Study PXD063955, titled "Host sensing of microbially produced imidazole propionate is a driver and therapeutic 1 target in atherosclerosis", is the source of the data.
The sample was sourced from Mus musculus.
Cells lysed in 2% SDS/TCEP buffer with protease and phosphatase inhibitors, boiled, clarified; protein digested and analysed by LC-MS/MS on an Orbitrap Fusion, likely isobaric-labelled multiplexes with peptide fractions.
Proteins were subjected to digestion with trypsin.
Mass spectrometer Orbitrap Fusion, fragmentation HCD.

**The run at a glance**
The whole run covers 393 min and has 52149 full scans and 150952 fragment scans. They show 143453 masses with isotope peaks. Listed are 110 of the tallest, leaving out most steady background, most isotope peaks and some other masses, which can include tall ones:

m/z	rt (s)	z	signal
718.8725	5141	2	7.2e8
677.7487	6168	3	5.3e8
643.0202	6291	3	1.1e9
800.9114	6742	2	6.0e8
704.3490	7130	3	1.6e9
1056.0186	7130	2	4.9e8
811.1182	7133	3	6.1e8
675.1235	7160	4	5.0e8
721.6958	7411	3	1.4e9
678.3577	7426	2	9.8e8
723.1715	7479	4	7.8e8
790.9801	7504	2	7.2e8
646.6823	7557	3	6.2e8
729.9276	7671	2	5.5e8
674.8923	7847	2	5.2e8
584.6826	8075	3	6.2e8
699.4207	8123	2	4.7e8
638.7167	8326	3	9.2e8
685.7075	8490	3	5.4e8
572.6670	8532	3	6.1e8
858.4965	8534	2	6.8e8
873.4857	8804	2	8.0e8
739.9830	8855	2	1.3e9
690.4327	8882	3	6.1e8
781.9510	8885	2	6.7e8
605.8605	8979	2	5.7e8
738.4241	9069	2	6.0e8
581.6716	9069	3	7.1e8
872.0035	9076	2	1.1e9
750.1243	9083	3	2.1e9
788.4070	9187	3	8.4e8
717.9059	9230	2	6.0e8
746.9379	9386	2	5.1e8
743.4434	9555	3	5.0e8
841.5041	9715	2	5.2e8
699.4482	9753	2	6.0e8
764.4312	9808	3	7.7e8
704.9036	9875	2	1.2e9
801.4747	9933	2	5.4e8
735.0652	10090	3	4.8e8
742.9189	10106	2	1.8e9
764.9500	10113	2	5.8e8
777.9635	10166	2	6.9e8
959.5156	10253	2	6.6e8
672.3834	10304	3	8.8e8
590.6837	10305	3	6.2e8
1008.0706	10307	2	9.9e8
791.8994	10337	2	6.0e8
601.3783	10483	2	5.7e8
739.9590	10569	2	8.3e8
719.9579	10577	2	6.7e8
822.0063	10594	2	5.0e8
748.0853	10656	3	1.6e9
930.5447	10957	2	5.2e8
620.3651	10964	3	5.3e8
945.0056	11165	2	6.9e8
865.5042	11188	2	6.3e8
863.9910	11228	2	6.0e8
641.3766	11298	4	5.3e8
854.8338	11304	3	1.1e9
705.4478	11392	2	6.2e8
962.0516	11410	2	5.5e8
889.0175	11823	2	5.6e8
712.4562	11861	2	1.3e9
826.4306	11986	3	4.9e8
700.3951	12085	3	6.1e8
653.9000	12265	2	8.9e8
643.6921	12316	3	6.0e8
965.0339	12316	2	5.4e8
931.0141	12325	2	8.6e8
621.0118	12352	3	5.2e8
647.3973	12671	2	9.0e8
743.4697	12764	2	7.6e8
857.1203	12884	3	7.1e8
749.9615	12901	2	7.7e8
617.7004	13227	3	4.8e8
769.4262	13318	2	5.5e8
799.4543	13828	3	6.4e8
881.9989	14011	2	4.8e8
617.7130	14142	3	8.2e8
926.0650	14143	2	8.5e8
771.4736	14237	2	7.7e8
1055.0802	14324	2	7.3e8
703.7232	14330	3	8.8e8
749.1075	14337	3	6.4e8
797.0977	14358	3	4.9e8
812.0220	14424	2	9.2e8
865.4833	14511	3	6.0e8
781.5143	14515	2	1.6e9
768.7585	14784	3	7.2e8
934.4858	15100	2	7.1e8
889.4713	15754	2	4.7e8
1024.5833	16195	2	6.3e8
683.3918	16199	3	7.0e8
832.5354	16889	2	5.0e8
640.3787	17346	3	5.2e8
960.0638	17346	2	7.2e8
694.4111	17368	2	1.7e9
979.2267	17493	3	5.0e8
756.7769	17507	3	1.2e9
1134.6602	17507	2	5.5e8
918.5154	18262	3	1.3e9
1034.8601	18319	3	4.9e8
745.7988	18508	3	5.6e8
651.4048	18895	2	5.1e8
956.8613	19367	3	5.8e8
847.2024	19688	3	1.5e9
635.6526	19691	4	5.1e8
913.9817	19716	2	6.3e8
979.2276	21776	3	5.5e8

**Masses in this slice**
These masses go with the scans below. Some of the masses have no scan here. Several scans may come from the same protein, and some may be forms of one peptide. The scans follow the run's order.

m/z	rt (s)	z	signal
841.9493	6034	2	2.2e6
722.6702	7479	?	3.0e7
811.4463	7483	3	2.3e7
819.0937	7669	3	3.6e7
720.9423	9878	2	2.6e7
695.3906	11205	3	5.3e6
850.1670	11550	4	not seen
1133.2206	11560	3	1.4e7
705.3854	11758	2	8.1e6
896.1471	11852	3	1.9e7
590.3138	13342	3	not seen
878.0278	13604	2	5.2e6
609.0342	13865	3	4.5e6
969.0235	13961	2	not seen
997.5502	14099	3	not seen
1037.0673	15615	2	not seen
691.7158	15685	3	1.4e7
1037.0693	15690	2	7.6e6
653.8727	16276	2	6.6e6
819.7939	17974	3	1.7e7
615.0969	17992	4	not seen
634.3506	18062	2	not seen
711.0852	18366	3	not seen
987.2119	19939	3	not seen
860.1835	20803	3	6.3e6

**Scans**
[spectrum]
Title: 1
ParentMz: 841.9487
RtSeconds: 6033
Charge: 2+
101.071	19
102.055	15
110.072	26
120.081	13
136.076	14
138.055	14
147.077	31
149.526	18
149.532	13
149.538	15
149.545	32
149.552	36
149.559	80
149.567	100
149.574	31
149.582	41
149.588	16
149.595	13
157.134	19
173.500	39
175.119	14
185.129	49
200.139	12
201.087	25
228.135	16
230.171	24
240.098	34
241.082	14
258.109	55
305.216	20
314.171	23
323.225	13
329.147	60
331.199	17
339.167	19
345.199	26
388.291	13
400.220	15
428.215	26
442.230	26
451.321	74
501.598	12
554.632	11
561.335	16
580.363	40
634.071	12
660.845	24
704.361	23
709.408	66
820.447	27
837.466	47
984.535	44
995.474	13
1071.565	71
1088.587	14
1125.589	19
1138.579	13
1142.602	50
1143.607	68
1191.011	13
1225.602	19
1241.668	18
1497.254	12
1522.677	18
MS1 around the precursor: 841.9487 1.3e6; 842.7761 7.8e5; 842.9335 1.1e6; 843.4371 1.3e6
Marked peaks: 451.321 [y_1 +K[TMTpro]], 580.363 [y_2 +E], 709.408 [y_3 +E], 837.466 [y_4 +Q], 984.535 [y_5 +F], 1071.565 [y_6 +S], 1142.602 [y_7 +A], 1241.668 [y_8 +V], 185.129 [b_2 +IA], 314.171 [b_3 +E], 442.230 [b_4 +Q], 157.134 [a_2], 329.147 [int. AEQ], 428.215 [int. AEQV], 101.071 [imm. Q], 102.055 [imm. E], 120.081 [imm. F], 305.216 [whole tag], 1143.607 [y_7 13C]
Call: IAEQVASFQEEK[TMTpro]
Estimated confidence: 0.99
Source protein: Catenin alpha-1 (Ctnna1, P26231)

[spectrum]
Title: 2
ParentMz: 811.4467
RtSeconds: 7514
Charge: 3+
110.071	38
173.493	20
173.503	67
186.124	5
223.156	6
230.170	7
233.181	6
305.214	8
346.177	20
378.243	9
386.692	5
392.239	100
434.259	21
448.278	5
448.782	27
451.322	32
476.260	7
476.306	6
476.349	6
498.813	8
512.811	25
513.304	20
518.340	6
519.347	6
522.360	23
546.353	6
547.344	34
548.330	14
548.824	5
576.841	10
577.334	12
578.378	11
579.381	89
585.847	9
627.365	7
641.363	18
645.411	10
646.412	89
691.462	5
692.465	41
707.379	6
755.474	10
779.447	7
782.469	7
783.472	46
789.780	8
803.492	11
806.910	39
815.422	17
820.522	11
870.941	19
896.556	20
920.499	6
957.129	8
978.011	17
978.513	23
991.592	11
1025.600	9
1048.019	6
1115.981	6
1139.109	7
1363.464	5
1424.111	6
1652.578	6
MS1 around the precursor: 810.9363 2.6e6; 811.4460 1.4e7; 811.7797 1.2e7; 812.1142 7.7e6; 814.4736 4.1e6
Marked peaks: no ion series assigned
Call: unassigned

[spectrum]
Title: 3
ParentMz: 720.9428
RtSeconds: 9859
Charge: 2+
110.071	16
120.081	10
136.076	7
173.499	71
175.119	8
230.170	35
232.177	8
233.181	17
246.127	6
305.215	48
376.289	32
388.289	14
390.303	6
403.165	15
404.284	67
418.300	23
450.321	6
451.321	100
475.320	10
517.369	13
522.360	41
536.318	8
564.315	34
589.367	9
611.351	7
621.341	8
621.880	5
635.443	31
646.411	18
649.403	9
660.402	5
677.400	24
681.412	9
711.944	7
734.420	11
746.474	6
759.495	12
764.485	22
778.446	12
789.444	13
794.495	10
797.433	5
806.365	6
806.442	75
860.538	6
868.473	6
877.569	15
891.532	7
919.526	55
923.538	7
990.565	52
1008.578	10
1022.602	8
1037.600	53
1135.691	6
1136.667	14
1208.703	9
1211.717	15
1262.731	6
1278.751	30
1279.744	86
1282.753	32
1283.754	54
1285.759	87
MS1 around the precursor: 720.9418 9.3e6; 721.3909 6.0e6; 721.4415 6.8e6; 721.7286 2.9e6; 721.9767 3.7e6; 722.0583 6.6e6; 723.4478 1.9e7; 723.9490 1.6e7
Marked peaks: 451.321 [y_1 +K[TMTpro]], 522.360 [y_2 +A], 635.443 [y_3 +L], 764.485 [y_4 +E], 877.569 [y_5 +L], 1037.600 [y_6 +C[Carbamidomethyl]], 404.284 [b_1 +[TMTpro]-V], 564.315 [b_2 +C[Carbamidomethyl]], 677.400 [b_3 +L], 806.442 [b_4 +E], 919.526 [b_5 +L], 990.565 [b_6 +A], 746.474 [y_4-18], 860.538 [y_5-17], 376.289 [a_1], 536.318 [a_2], 649.403 [a_3], 778.446 [a_4], 891.532 [a_5], 711.944 [precursor-18^2+], 403.165 [int. C[Carbamidomethyl]LE], 305.215 [whole tag]
Call: [TMTpro]-VC[Carbamidomethyl]LELAK[TMTpro]
Estimated confidence: 0.99
Source protein: Cdc42-interacting protein 4 (Trip10, Q8CJ53)

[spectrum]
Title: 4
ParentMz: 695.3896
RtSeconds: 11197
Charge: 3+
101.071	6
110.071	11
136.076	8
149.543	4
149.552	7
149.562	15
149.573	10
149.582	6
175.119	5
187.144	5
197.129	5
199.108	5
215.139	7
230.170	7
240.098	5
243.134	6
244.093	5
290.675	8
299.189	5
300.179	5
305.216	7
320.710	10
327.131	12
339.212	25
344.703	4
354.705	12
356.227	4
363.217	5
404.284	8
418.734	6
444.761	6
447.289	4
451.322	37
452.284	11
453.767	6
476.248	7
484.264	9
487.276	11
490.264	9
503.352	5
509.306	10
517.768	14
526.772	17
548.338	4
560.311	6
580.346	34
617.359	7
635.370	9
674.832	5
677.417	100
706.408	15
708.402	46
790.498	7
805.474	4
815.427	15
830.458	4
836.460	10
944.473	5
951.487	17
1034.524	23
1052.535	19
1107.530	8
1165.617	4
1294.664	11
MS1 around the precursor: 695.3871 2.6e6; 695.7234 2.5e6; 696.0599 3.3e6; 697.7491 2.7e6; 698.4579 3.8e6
Marked peaks: 451.322 [y_1 +K[TMTpro]], 677.417 [y_3 +PE], 339.212 [y_3^2+], 790.498 [y_4 +I], 452.284 [b_1 +[TMTpro]-F], 509.306 [b_2 +G], 580.346 [b_3 +A], 708.402 [b_4 +Q], 836.460 [b_5 +Q], 951.487 [b_6 +D], 1052.535 [b_7 +T], 1165.617 [b_8 +I], 1294.664 [b_9 +E], 1034.524 [b_7-18], 187.144 [int. TI-28], 197.129 [int. TI-18], 215.139 [int. TI], 243.134 [int. IE], 244.093 [int. QD], 101.071 [imm. Q], 305.216 [whole tag]
Call: [TMTpro]-FGAQQDTIEIPEK[TMTpro]
Estimated confidence: 0.99
Source protein: DNA replication licensing factor MCM2 (Mcm2, P97310)
Apparently also in the isolation window: [TMTpro]-AATSAVTAYEPLDSLDR, charge 3, m/z 695.37; its peaks: 175.119 [y_1], 447.289 [b_2], 490.264 [y_4], 548.338 [b_3], 635.370 [b_4], 706.408 [b_5], 805.474 [b_6], 815.427 [y_7], 944.473 [y_8], 1107.530 [y_9]

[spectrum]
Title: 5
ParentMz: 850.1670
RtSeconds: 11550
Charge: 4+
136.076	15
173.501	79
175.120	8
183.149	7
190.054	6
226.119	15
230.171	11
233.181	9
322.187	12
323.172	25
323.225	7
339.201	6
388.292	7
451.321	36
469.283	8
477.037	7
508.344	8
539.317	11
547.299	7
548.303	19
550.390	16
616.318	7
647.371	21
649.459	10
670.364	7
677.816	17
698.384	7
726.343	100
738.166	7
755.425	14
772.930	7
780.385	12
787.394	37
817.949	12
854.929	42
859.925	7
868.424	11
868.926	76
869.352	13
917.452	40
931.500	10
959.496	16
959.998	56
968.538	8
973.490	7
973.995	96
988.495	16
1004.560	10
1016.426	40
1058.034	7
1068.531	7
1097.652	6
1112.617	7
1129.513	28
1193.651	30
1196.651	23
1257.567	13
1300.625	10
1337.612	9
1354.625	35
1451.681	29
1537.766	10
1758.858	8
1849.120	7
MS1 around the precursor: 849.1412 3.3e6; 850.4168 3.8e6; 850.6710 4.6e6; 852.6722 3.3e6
Marked peaks: 175.120 [y_1 +R], 869.352 [y_6], 1016.426 [y_7 +F], 1129.513 [y_8 +I], 1257.567 [y_9 +Q], 1354.625 [y_10 +P], 677.816 [y_10^2+], 1451.681 [y_11 +P], 726.343 [y_11^2+], 548.303 [b_2 +[TMTpro]-EN], 647.371 [b_3 +V], 988.495 [b_6 +PED], 616.318 [b_8^2+ +SR], 787.394 [b_12^2+], 868.926 [b_13^2+ +Y], 917.452 [b_14^2+ +P], 973.995 [b_15^2+ +L], 859.925 [b_13-18^2+], 226.119 [int. PQ], 323.172 [int. PPQ], 339.201 [int. PQI], 136.076 [imm. Y]
Call: [TMTpro]-ENVPEDSRPSTGYPLPPQIFNEC[Carbamidomethyl]QYR
Estimated confidence: 0.99
Source protein: Adapter Sh3bgrl (Sh3bgrl, Q9JJU8)

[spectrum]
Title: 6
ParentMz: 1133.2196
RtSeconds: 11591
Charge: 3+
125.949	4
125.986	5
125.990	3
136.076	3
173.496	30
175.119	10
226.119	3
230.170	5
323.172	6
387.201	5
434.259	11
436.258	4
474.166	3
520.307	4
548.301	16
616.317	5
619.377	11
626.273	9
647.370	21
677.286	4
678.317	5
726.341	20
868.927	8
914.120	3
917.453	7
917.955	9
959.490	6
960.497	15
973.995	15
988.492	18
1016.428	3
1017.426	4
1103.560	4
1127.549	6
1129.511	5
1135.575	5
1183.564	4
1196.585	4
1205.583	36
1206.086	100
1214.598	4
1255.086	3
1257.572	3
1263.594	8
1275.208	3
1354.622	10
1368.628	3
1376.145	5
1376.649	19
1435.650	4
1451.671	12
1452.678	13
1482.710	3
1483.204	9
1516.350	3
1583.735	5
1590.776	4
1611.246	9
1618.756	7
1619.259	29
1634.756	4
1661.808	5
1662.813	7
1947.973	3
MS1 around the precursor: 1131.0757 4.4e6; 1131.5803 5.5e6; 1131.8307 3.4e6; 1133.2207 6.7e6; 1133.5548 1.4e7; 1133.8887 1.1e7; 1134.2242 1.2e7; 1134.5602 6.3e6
The same neutral mass as scan 5, in a different charge state. Shared peaks include that scan's b_15^2+, y_1, y_7, y_8, y_9, y_10, y_11 and y_11^2+.
Marked peaks: 175.119 [y_1 +R], 626.273 [y_4 +C[Carbamidomethyl]QY], 1016.428 [y_7 +FNE], 1129.511 [y_8 +I], 1257.572 [y_9 +Q], 1354.622 [y_10 +P], 1451.671 [y_11 +P], 726.341 [y_11^2+], 1661.808 [y_13 +PL], 1205.583 [y_20^2+], 1376.145 [y_23^2+ +PED], 1482.710 [y_25^2+ +NV], 434.259 [b_1 +[TMTpro]-E], 548.301 [b_2 +N], 647.370 [b_3 +V], 988.492 [b_6 +PED], 616.317 [b_8^2+ +SR], 868.927 [b_13^2+], 917.453 [b_14^2+ +P], 973.995 [b_15^2+ +L], 1196.585 [y_20-18^2+], 1214.598 [b_8-17], 520.307 [a_2], 619.377 [a_3], 960.497 [a_6], 1127.549 [precursor-17^3+], 226.119 [int. PQ], 323.172 [int. PPQ], 436.258 [int. LPPQ], 136.076 [imm. Y], 917.955 [b_14^2+ 13C], 1206.086 [y_20^2+ 13C], 1452.678 [y_11 13C], 1483.204 [y_25^2+ 13C], 1662.813 [y_13 13C]
Call: [TMTpro]-ENVPEDSRPSTGYPLPPQIFNEC[Carbamidomethyl]QYR
Estimated confidence: 0.99
Source protein: Adapter Sh3bgrl (Sh3bgrl, Q9JJU8)

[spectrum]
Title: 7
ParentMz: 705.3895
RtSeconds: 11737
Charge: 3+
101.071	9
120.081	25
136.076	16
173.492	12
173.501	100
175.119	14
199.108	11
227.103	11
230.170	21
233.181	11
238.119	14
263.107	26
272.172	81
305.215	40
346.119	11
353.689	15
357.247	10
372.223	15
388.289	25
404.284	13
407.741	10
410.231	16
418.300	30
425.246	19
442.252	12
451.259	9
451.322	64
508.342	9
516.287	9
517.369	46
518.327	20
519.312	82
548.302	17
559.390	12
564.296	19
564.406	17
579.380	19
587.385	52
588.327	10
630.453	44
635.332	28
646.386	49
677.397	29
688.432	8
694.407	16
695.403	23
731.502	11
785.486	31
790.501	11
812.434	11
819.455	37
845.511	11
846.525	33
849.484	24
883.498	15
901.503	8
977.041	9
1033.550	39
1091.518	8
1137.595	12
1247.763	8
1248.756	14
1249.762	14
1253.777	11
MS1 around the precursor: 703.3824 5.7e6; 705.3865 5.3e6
Marked peaks: no ion series assigned
Call: no confident match

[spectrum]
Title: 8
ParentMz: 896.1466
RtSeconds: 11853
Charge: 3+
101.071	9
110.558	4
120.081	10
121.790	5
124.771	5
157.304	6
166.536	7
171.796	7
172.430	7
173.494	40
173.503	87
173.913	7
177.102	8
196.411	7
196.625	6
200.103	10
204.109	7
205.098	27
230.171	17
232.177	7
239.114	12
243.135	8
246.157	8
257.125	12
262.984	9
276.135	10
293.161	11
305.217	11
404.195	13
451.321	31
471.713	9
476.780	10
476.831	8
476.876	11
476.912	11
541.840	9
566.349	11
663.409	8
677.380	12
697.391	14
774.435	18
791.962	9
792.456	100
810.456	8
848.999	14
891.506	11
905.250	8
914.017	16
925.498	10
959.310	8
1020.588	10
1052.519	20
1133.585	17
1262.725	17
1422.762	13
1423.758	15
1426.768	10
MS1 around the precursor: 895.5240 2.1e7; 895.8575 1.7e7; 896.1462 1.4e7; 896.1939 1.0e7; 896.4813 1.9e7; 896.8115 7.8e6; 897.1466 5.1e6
Marked peaks: 451.321 [y_1 +K[TMTpro]], 566.349 [y_2 +D], 697.391 [y_3 +M], 925.498 [y_5 +DL], 792.456 [y_8^2+ +PEK[TMTpro]], 848.999 [y_9^2+ +I], 1020.588 [y_12^2+ +TIE], 205.098 [b_2 +FG], 276.135 [b_3 +A], 404.195 [b_4 +Q], 177.102 [a_2], 257.125 [int. GAQ], 677.380 [int. EK[TMTpro]D], 774.435 [int. PEK[TMTpro]D], 101.071 [imm. Q], 120.081 [imm. F], 305.217 [whole tag]
Call: FGAQQDTIEIPEK[TMTpro]DLMDK[TMTpro]
Estimated confidence: 0.99
Source protein: DNA replication licensing factor MCM2 (Mcm2, P97310)

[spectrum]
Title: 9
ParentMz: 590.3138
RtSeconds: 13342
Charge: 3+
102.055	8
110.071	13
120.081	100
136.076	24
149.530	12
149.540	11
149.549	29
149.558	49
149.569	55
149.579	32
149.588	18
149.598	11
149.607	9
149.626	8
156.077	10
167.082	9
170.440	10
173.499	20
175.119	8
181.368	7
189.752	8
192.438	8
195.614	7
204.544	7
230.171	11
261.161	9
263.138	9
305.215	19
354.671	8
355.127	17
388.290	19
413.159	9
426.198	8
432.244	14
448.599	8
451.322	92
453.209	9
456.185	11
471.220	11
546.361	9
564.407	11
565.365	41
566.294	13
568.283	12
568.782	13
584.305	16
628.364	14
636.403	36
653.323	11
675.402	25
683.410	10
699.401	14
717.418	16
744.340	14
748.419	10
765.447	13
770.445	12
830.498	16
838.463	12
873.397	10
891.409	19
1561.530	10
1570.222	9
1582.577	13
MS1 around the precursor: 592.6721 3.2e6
Marked peaks: 451.322 [y_1 +K[TMTpro]], 565.365 [y_2 +N], 636.403 [y_3 +A], 765.447 [y_4 +E], 699.401 [y_9^2+], 471.220 [b_4], 584.305 [b_5 +L], 744.340 [b_6 +C[Carbamidomethyl]], 891.409 [b_7 +F], 748.419 [y_4-17], 355.127 [b_3-17], 453.209 [b_4-18], 566.294 [b_5-18], 873.397 [b_7-18], 102.055 [imm. E], 120.081 [imm. F], 305.215 [whole tag]
Call: QQDVLC[Carbamidomethyl]FLEANK[TMTpro]
Estimated confidence: 0.99
Source protein: Adapter Sh3bgrl (Sh3bgrl, Q9JJU8)

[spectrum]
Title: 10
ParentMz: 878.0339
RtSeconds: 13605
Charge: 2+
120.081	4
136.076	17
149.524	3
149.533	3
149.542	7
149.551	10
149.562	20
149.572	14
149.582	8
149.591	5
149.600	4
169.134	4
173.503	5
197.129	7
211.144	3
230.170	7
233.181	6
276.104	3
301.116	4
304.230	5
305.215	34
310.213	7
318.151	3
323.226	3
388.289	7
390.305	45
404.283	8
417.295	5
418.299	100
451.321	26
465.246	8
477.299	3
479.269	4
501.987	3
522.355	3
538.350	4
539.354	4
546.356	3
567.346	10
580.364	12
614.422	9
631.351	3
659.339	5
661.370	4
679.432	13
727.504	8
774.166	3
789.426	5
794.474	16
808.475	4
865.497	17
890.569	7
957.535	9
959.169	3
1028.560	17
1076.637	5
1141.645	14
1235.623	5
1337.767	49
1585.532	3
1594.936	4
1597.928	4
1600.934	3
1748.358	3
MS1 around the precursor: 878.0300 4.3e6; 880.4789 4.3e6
Marked peaks: 451.321 [y_1 +K[TMTpro]], 580.364 [y_2 +E], 679.432 [y_3 +V], 808.475 [y_4 +E], 865.497 [y_5 +G], 1028.560 [y_6 +Y], 1141.645 [y_7 +L], 1337.767 [y_9 +PV], 418.299 [b_1 +[TMTpro]-I], 614.422 [b_3 +PV], 727.504 [b_4 +L], 890.569 [b_5 +Y], 1076.637 [b_7 +GE], 390.305 [a_1], 169.134 [int. PV-28], 197.129 [int. PV], 310.213 [int. PVL], 659.339 [int. PVLYGE], 136.076 [imm. Y], 305.215 [whole tag]
Call: [TMTpro]-IPVLYGEVEK[TMTpro]
Estimated confidence: 0.99
Source protein: Methionine adenosyltransferase 2 subunit beta (Mat2b, Q99LB6)

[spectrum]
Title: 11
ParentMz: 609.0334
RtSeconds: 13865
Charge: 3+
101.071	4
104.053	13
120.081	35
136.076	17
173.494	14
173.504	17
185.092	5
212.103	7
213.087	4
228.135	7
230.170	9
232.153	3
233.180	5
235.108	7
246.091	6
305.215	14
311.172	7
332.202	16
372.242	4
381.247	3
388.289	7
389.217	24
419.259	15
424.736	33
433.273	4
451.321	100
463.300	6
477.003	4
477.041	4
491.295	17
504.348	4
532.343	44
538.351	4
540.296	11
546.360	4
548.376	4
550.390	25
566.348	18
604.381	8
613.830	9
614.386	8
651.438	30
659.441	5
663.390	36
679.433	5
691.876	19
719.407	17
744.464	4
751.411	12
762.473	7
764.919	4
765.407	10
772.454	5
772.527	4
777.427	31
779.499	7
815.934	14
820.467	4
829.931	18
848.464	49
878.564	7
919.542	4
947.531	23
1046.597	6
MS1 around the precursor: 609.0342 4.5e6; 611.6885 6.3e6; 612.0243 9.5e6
Marked peaks: 451.321 [y_1 +K[TMTpro]], 550.390 [y_2 +V], 651.438 [y_3 +T], 779.499 [y_4 +Q], 878.564 [y_5 +V], 419.259 [b_1 +[TMTpro]-N], 532.343 [b_2 +L], 663.390 [b_3 +M], 777.427 [b_4 +N], 848.464 [b_5 +A], 947.531 [b_6 +V], 1046.597 [b_7 +V], 762.473 [y_4-17], 381.247 [y_4-18^2+], 504.348 [a_2], 820.467 [a_5], 919.542 [a_6], 228.135 [int. VQ], 246.091 [int. MN], 101.071 [imm. Q], 104.053 [imm. M], 305.215 [whole tag]
Call: [TMTpro]-NLMNAVVQTVK[TMTpro]
Estimated confidence: 0.99
Source protein: Catenin alpha-1 (Ctnna1, P26231) (or a close relative)

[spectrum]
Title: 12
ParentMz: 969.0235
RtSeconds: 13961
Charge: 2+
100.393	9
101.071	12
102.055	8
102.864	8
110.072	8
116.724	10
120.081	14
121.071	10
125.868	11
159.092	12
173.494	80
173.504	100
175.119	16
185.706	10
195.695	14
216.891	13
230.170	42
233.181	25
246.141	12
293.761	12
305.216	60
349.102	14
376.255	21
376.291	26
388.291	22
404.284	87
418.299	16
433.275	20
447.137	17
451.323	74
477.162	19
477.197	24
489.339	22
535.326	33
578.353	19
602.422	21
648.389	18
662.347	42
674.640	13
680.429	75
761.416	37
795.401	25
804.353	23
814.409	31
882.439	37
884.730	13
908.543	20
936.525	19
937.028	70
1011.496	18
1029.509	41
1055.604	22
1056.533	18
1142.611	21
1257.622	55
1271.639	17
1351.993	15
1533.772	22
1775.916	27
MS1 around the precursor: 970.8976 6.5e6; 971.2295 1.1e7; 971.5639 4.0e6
Marked peaks: 451.323 [y_1 +K[TMTpro]], 680.429 [y_3 +TQ], 908.543 [y_5 +ID], 1055.604 [y_6 +F], 1533.772 [y_10], 404.284 [b_1 +[TMTpro]-V], 535.326 [b_2 +M], 795.401 [b_4 +ME], 882.439 [b_5 +S], 1029.509 [b_6 +F], 1142.611 [b_7 +I], 1257.622 [b_8 +D], 1011.496 [b_6-18], 376.291 [a_1], 101.071 [imm. Q], 102.055 [imm. E], 120.081 [imm. F], 305.216 [whole tag]
Call: [TMTpro]-VMMESFIDTQK[TMTpro]
Estimated confidence: 0.99
Source protein: DNA replication licensing factor MCM2 (Mcm2, P97310)

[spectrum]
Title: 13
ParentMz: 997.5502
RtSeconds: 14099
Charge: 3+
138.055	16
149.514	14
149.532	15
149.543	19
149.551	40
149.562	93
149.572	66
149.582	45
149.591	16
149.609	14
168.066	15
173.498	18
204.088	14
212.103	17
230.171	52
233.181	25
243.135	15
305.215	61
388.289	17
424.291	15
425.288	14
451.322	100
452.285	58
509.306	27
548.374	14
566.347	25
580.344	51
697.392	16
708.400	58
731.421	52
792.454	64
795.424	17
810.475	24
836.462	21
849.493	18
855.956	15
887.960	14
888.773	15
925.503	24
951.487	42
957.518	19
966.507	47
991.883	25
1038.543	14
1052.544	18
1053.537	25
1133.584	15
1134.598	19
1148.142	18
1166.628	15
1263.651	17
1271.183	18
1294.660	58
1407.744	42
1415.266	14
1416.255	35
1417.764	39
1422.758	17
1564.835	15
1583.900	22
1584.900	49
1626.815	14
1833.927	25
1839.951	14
Relative to scan 8, the neutral mass is about 304.21 Da heavier. Shared peaks include that scan's y_1, y_2, y_3, y_5 and y_8^2+. Moved by the same mass: scan 8's b_2 to 509.306, b_3 to 580.344, b_4 to 708.400.
Marked peaks: 451.322 [y_1 +K[TMTpro]], 566.347 [y_2 +D], 697.392 [y_3 +M], 810.475 [y_4 +L], 925.503 [y_5 +D], 1583.900 [y_8 +PEK[TMTpro]], 792.454 [y_8^2+], 452.285 [b_1 +[TMTpro]-F], 509.306 [b_2 +G], 580.344 [b_3 +A], 708.400 [b_4 +Q], 836.462 [b_5 +Q], 951.487 [b_6 +D], 1052.544 [b_7 +T], 1294.660 [b_9 +IE], 1407.744 [b_10 +I], 424.291 [a_1], 991.883 [precursor-17^3+], 305.215 [whole tag]
Call: [TMTpro]-FGAQQDTIEIPEK[TMTpro]DLMDK[TMTpro]
Estimated confidence: 0.99
Source protein: DNA replication licensing factor MCM2 (Mcm2, P97310)

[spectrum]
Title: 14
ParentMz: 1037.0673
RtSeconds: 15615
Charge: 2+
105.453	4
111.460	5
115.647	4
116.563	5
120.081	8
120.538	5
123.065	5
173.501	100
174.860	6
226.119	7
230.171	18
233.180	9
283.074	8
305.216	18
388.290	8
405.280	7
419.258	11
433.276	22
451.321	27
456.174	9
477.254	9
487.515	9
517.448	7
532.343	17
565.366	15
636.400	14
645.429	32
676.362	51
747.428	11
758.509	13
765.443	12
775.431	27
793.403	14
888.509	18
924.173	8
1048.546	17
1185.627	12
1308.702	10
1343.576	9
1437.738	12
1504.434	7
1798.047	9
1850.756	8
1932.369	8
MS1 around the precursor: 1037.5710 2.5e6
Relative to scan 9, this peptide measures about 304.20 Da heavier. Recurring here: scan 9's y_1, y_2, y_3 and y_4. Moved by the same mass: that scan's b_4 to 775.431, b_5 to 888.509, b_6 to 1048.546.
Marked peaks: 451.321 [y_1 +K[TMTpro]], 565.366 [y_2 +N], 636.400 [y_3 +A], 765.443 [y_4 +E], 1185.627 [y_7 +C[Carbamidomethyl]FL], 433.276 [b_1 +[TMTpro]-Q], 676.362 [b_3 +QD], 775.431 [b_4 +V], 888.509 [b_5 +L], 1048.546 [b_6 +C[Carbamidomethyl]], 1308.702 [b_8 +FL], 1437.738 [b_9 +E], 747.428 [y_4-18], 405.280 [a_1], 120.081 [imm. F], 305.216 [whole tag]
Call: [TMTpro]-QQDVLC[Carbamidomethyl]FLEANK[TMTpro]
Estimated confidence: 0.99
Source protein: Adapter Sh3bgrl (Sh3bgrl, Q9JJU8)

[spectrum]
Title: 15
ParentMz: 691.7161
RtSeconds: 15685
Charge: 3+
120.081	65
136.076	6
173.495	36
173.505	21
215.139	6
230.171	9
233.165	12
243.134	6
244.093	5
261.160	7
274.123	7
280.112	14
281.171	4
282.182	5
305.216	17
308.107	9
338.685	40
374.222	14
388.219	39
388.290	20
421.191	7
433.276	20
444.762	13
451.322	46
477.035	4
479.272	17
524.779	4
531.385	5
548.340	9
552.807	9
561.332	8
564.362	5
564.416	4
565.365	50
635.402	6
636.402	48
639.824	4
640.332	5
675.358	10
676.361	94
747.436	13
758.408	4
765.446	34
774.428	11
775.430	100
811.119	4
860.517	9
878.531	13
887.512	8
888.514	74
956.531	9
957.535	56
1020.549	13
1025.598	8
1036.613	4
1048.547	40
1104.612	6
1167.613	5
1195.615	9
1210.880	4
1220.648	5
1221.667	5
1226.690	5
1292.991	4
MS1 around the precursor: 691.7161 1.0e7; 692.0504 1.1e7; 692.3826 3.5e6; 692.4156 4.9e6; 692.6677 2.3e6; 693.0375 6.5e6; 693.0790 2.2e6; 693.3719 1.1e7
The same neutral mass as scan 14, at another charge. Shared peaks include that scan's b_3, b_4, b_5, b_6, y_1, y_2, y_3 and y_4.
Marked peaks: 451.322 [y_1 +K[TMTpro]], 565.365 [y_2 +N], 636.402 [y_3 +A], 765.446 [y_4 +E], 878.531 [y_5 +L], 1025.598 [y_6 +F], 433.276 [b_1 +[TMTpro]-Q], 561.332 [b_2 +Q], 676.361 [b_3 +D], 775.430 [b_4 +V], 888.514 [b_5 +L], 1048.547 [b_6 +C[Carbamidomethyl]], 1195.615 [b_7 +F], 548.340 [y_2-17], 747.436 [y_4-18], 374.222 [y_4-18^2+], 860.517 [y_5-18], 1167.613 [y_7-18], 758.408 [b_4-17], 1020.549 [a_6], 215.139 [int. LE-28], 233.165 [int. FL-28], 243.134 [int. LE], 244.093 [int. QD], 261.160 [int. FL], 274.123 [int. LC[Carbamidomethyl]], 280.112 [int. C[Carbamidomethyl]F-28], 308.107 [int. C[Carbamidomethyl]F], 421.191 [int. LC[Carbamidomethyl]F], 120.081 [imm. F], 305.216 [whole tag]
Call: [TMTpro]-QQDVLC[Carbamidomethyl]FLEANK[TMTpro]
Estimated confidence: 0.99
Source protein: Adapter Sh3bgrl (Sh3bgrl, Q9JJU8)

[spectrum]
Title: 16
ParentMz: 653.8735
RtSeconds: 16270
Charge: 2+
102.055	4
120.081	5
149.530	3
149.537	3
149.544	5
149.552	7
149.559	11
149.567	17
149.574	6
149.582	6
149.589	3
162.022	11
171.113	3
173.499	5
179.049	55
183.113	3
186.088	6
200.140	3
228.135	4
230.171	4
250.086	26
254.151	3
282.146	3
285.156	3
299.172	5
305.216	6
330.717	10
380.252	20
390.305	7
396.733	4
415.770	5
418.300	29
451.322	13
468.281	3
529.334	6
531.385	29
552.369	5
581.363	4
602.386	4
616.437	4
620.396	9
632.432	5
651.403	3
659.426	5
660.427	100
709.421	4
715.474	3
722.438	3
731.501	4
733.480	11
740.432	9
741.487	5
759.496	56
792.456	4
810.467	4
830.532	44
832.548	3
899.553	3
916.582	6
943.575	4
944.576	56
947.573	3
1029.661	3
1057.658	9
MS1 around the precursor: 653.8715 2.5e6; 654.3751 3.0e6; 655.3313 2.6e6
Marked peaks: 179.049 [y_1 +C[Carbamidomethyl]], 250.086 [y_2 +A], 418.300 [b_1 +[TMTpro]-L], 531.385 [b_2 +I], 660.427 [b_3 +E], 759.496 [b_4 +V], 830.532 [b_5 +A], 944.576 [b_6 +N], 1057.658 [b_7 +L], 741.487 [b_4-18], 390.305 [a_1], 632.432 [a_3], 731.501 [a_4], 916.582 [a_6], 1029.661 [a_7], 171.113 [int. VA], 186.088 [int. AN], 200.140 [int. NL-28], 228.135 [int. NL], 285.156 [int. VAN], 299.172 [int. ANL], 102.055 [imm. E], 305.216 [whole tag]
Call: [TMTpro]-LIEVANLAC[Carbamidomethyl]
Estimated confidence: 0.99
Source protein: Catenin alpha-1 (Ctnna1, P26231)

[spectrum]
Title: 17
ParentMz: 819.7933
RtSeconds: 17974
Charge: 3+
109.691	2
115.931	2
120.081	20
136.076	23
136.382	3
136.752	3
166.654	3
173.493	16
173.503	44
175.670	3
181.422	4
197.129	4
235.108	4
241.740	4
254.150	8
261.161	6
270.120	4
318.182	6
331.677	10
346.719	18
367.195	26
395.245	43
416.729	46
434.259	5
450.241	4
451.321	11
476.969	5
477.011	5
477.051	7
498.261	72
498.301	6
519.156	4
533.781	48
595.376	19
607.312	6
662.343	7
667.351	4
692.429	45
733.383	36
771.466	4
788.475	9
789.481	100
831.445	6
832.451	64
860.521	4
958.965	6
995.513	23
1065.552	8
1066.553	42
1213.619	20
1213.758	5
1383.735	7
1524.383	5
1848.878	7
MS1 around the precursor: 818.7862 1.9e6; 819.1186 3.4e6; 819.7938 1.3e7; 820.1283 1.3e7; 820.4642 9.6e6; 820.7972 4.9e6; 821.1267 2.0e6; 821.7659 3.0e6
Marked peaks: 451.321 [y_1 +K[TMTpro]], 595.376 [y_3 +GS], 692.429 [y_4 +P], 346.719 [y_4^2+], 789.481 [y_5 +P], 395.245 [y_5^2+], 860.521 [y_6 +A], 434.259 [b_1 +[TMTpro]-E], 662.343 [b_3 +NN], 733.383 [b_4 +A], 832.451 [b_5 +V], 995.513 [b_6 +Y], 1066.553 [b_7 +A], 1213.619 [b_8 +F], 1383.735 [b_10 +LG], 771.466 [y_5-18], 235.108 [int. YA], 261.161 [int. FL], 318.182 [int. FLG], 120.081 [imm. F], 136.076 [imm. Y]
Call: [TMTpro]-ENNAVYAFLGLTAPPGSK[TMTpro]
Estimated confidence: 0.99
Source protein: Adapter Sh3bgrl (Sh3bgrl, Q9JJU8)

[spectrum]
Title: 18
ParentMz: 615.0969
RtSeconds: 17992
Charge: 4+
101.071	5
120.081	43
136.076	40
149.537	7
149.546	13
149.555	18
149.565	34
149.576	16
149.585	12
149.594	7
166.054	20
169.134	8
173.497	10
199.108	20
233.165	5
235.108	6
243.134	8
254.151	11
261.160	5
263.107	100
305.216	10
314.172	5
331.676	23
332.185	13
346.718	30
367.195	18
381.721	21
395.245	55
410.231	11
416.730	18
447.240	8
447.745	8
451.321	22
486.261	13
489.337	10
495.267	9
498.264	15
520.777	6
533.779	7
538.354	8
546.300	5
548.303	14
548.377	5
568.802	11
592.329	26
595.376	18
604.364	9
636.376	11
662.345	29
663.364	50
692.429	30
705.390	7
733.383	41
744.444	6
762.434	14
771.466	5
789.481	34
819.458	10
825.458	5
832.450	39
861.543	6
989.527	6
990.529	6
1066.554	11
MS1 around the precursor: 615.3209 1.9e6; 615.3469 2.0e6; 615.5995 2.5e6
Same neutral mass as scan 17, at another charge and at about the same time. Recurring here: that scan's b_5, b_7, y_1, y_3, y_4, y_4^2+, y_5 and y_5^2+.
Marked peaks: 451.321 [y_1 +K[TMTpro]], 538.354 [y_2 +S], 595.376 [y_3 +G], 692.429 [y_4 +P], 346.718 [y_4^2+], 789.481 [y_5 +P], 395.245 [y_5^2+], 548.303 [b_2 +[TMTpro]-EN], 662.345 [b_3 +N], 733.383 [b_4 +A], 832.450 [b_5 +V], 1066.554 [b_7 +YA], 771.466 [y_5-18], 705.390 [a_4], 120.081 [imm. F], 136.076 [imm. Y], 305.216 [whole tag]
Call: [TMTpro]-ENNAVYAFLGLTAPPGSK[TMTpro]
Estimated confidence: 0.99
Source protein: Adapter Sh3bgrl (Sh3bgrl, Q9JJU8)

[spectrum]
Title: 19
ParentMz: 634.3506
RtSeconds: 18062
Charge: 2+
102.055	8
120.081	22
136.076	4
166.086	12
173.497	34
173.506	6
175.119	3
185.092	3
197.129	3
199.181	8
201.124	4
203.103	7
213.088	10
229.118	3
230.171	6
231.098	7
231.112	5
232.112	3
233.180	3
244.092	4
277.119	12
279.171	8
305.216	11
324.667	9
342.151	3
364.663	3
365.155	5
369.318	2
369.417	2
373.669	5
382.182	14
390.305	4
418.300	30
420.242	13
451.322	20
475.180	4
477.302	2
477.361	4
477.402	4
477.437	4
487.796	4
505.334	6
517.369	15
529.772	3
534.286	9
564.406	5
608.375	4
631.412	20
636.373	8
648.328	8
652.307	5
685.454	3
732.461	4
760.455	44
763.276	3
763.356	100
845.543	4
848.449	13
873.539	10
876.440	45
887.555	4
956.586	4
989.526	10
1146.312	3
Marked peaks: 166.086 [y_1 +F], 279.171 [y_2 +L], 505.334 [y_4 +LL], 848.449 [y_7 +NND], 420.242 [b_1 +[TMTpro]-D], 534.286 [b_2 +N], 648.328 [b_3 +N], 763.356 [b_4 +D], 876.440 [b_5 +L], 989.526 [b_6 +L], 120.081 [imm. F], 305.216 [whole tag]
Call: [TMTpro]-DNNDLLLF
Estimated confidence: 0.99
Source protein: DNA replication licensing factor MCM2 (Mcm2, P97310)

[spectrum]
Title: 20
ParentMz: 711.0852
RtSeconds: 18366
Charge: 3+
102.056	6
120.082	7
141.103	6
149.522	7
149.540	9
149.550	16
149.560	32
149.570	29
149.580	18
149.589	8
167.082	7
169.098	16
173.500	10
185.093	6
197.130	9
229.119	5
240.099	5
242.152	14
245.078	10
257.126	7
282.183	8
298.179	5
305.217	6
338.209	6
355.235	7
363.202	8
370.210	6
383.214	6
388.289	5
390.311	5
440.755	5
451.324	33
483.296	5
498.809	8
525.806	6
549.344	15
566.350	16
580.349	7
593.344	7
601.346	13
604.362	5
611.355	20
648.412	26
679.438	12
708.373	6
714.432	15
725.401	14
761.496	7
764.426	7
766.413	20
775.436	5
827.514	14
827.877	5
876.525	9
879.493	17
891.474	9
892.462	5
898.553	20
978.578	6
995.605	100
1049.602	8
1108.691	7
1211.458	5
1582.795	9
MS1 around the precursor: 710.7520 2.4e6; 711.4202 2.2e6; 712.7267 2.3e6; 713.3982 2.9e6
Marked peaks: no ion series assigned
Call: unassigned

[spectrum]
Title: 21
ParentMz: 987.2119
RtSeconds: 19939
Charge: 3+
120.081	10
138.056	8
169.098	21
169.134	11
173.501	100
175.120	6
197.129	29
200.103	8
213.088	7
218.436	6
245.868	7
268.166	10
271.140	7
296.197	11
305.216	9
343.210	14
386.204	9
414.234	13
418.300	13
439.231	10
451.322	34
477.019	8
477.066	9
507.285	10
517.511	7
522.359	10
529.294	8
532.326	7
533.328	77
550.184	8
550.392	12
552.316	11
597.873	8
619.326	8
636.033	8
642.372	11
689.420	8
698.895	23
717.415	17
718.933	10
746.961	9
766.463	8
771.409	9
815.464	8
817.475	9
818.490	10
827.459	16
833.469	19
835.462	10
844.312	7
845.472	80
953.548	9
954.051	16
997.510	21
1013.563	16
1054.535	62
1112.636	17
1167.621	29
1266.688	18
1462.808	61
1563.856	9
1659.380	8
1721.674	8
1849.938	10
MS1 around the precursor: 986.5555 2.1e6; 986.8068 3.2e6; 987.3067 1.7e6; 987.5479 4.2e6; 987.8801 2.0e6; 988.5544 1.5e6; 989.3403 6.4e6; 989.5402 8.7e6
Marked peaks: 175.120 [y_1 +R], 343.210 [y_3 +PA], 529.294 [y_4 +W], 642.372 [y_5 +L], 997.510 [y_8 +PEE], 1054.535 [y_9 +G], 1167.621 [y_10 +L], 1266.688 [y_11 +V], 1462.808 [y_13 +PV], 1563.856 [y_14 +T], 418.300 [b_1 +[TMTpro]-L], 533.328 [b_2 +D], 717.415 [b_4 +PS], 845.472 [b_5 +Q], 1013.563 [b_7 +PA], 1112.636 [b_8 +V], 827.459 [b_5-18], 689.420 [a_4], 817.475 [a_5], 169.098 [int. PA], 169.134 [int. PV-28], 197.129 [int. PV], 213.088 [int. DP], 268.166 [int. PAV], 271.140 [int. VGN], 296.197 [int. PVV], 386.204 [int. GNLT], 439.231 [int. PAVGN], 552.316 [int. PAVGNL], 305.216 [whole tag]
Call: [TMTpro]-LDPSQPAVGNLTPVVLGPEELWPAR
Estimated confidence: 0.99
Source protein: Caspase-9 (Casp9, Q8C3Q9)

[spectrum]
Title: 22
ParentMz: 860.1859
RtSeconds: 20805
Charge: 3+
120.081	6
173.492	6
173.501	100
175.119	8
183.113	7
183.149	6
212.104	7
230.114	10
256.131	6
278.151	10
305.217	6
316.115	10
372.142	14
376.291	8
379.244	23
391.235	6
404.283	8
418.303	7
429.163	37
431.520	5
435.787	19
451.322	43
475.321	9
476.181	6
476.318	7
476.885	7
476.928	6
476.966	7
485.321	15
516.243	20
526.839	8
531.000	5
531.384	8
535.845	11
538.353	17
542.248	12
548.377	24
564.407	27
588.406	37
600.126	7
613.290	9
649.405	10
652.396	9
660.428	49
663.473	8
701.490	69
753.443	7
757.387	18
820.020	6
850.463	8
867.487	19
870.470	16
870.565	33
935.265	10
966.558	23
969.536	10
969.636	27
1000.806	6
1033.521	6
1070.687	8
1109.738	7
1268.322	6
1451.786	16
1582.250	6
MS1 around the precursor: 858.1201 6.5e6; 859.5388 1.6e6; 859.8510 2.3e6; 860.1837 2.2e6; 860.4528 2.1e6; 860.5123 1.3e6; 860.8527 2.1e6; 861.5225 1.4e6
Marked peaks: 451.322 [y_1 +K[TMTpro]], 538.353 [y_2 +S], 652.396 [y_3 +N], 753.443 [y_4 +T], 867.487 [y_5 +N], 966.558 [y_6 +V], 418.303 [b_1 +[TMTpro]-L], 531.384 [b_2 +L], 660.428 [b_3 +E], 870.565 [b_5 +PL], 969.636 [b_6 +V], 1070.687 [b_7 +T], 850.463 [y_5-17], 305.217 [whole tag]
Call: [TMTpro]-LLEPLVTQVTTLVNTNSK[TMTpro]
Estimated confidence: 0.98
Source protein: Catenin alpha-1 (Ctnna1, P26231)

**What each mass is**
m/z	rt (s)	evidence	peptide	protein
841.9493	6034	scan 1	IAEQVASFQEEK[TMTpro]	Ctnna1
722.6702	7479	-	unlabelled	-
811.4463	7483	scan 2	unlabelled	-
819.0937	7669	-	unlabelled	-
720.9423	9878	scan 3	[TMTpro]-VC[Carbamidomethyl]LELAK[TMTpro]	Trip10
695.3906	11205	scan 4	[TMTpro]-FGAQQDTIEIPEK[TMTpro]	Mcm2
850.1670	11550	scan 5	[TMTpro]-ENVPEDSRPSTGYPLPPQIFNEC[Carbamidomethyl]QYR	Sh3bgrl
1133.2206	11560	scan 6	[TMTpro]-ENVPEDSRPSTGYPLPPQIFNEC[Carbamidomethyl]QYR	Sh3bgrl
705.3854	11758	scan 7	unlabelled	-
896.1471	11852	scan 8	FGAQQDTIEIPEK[TMTpro]DLMDK[TMTpro]	Mcm2
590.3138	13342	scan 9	QQDVLC[Carbamidomethyl]FLEANK[TMTpro]	Sh3bgrl
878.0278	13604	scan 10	[TMTpro]-IPVLYGEVEK[TMTpro]	Mat2b
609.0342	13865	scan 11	[TMTpro]-NLMNAVVQTVK[TMTpro]	Ctnna1 (or a close relative)
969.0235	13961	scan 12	[TMTpro]-VMMESFIDTQK[TMTpro]	Mcm2
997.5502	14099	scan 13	[TMTpro]-FGAQQDTIEIPEK[TMTpro]DLMDK[TMTpro]	Mcm2
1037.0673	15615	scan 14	[TMTpro]-QQDVLC[Carbamidomethyl]FLEANK[TMTpro]	Sh3bgrl
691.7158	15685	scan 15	[TMTpro]-QQDVLC[Carbamidomethyl]FLEANK[TMTpro]	Sh3bgrl
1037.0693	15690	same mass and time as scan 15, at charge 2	[TMTpro]-QQDVLC[Carbamidomethyl]FLEANK[TMTpro]	Sh3bgrl
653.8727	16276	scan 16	[TMTpro]-LIEVANLAC[Carbamidomethyl]	Ctnna1
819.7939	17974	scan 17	[TMTpro]-ENNAVYAFLGLTAPPGSK[TMTpro]	Sh3bgrl
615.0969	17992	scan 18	[TMTpro]-ENNAVYAFLGLTAPPGSK[TMTpro]	Sh3bgrl
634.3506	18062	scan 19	[TMTpro]-DNNDLLLF	Mcm2
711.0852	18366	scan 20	unlabelled	-
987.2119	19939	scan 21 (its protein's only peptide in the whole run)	[TMTpro]-LDPSQPAVGNLTPVVLGPEELWPAR	Casp9 (rests on one peptide)
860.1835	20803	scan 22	[TMTpro]-LLEPLVTQVTTLVNTNSK[TMTpro]	Ctnna1

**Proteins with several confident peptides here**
- Scans 1, 11, 16 and 22: 4 peptides of Catenin alpha-1 (Ctnna1, P26231). These scans cover residues 28-45, 430-438, 684-695 and 824-834 of its 906 residues. 1 of the peptides could also come from a close relative.
- Scans 4, 8, 12, 13 and 19: 4 peptides of DNA replication licensing factor MCM2 (Mcm2, P97310). These scans cover residues 797-807, 827-834 and 851-868 of its 904 residues.
- Scans 5, 6, 9, 14, 15, 17 and 18: 3 peptides of Adapter Sh3bgrl (Sh3bgrl, Q9JJU8). These scans cover residues 20-31, 51-76 and 87-104 of its 114 residues.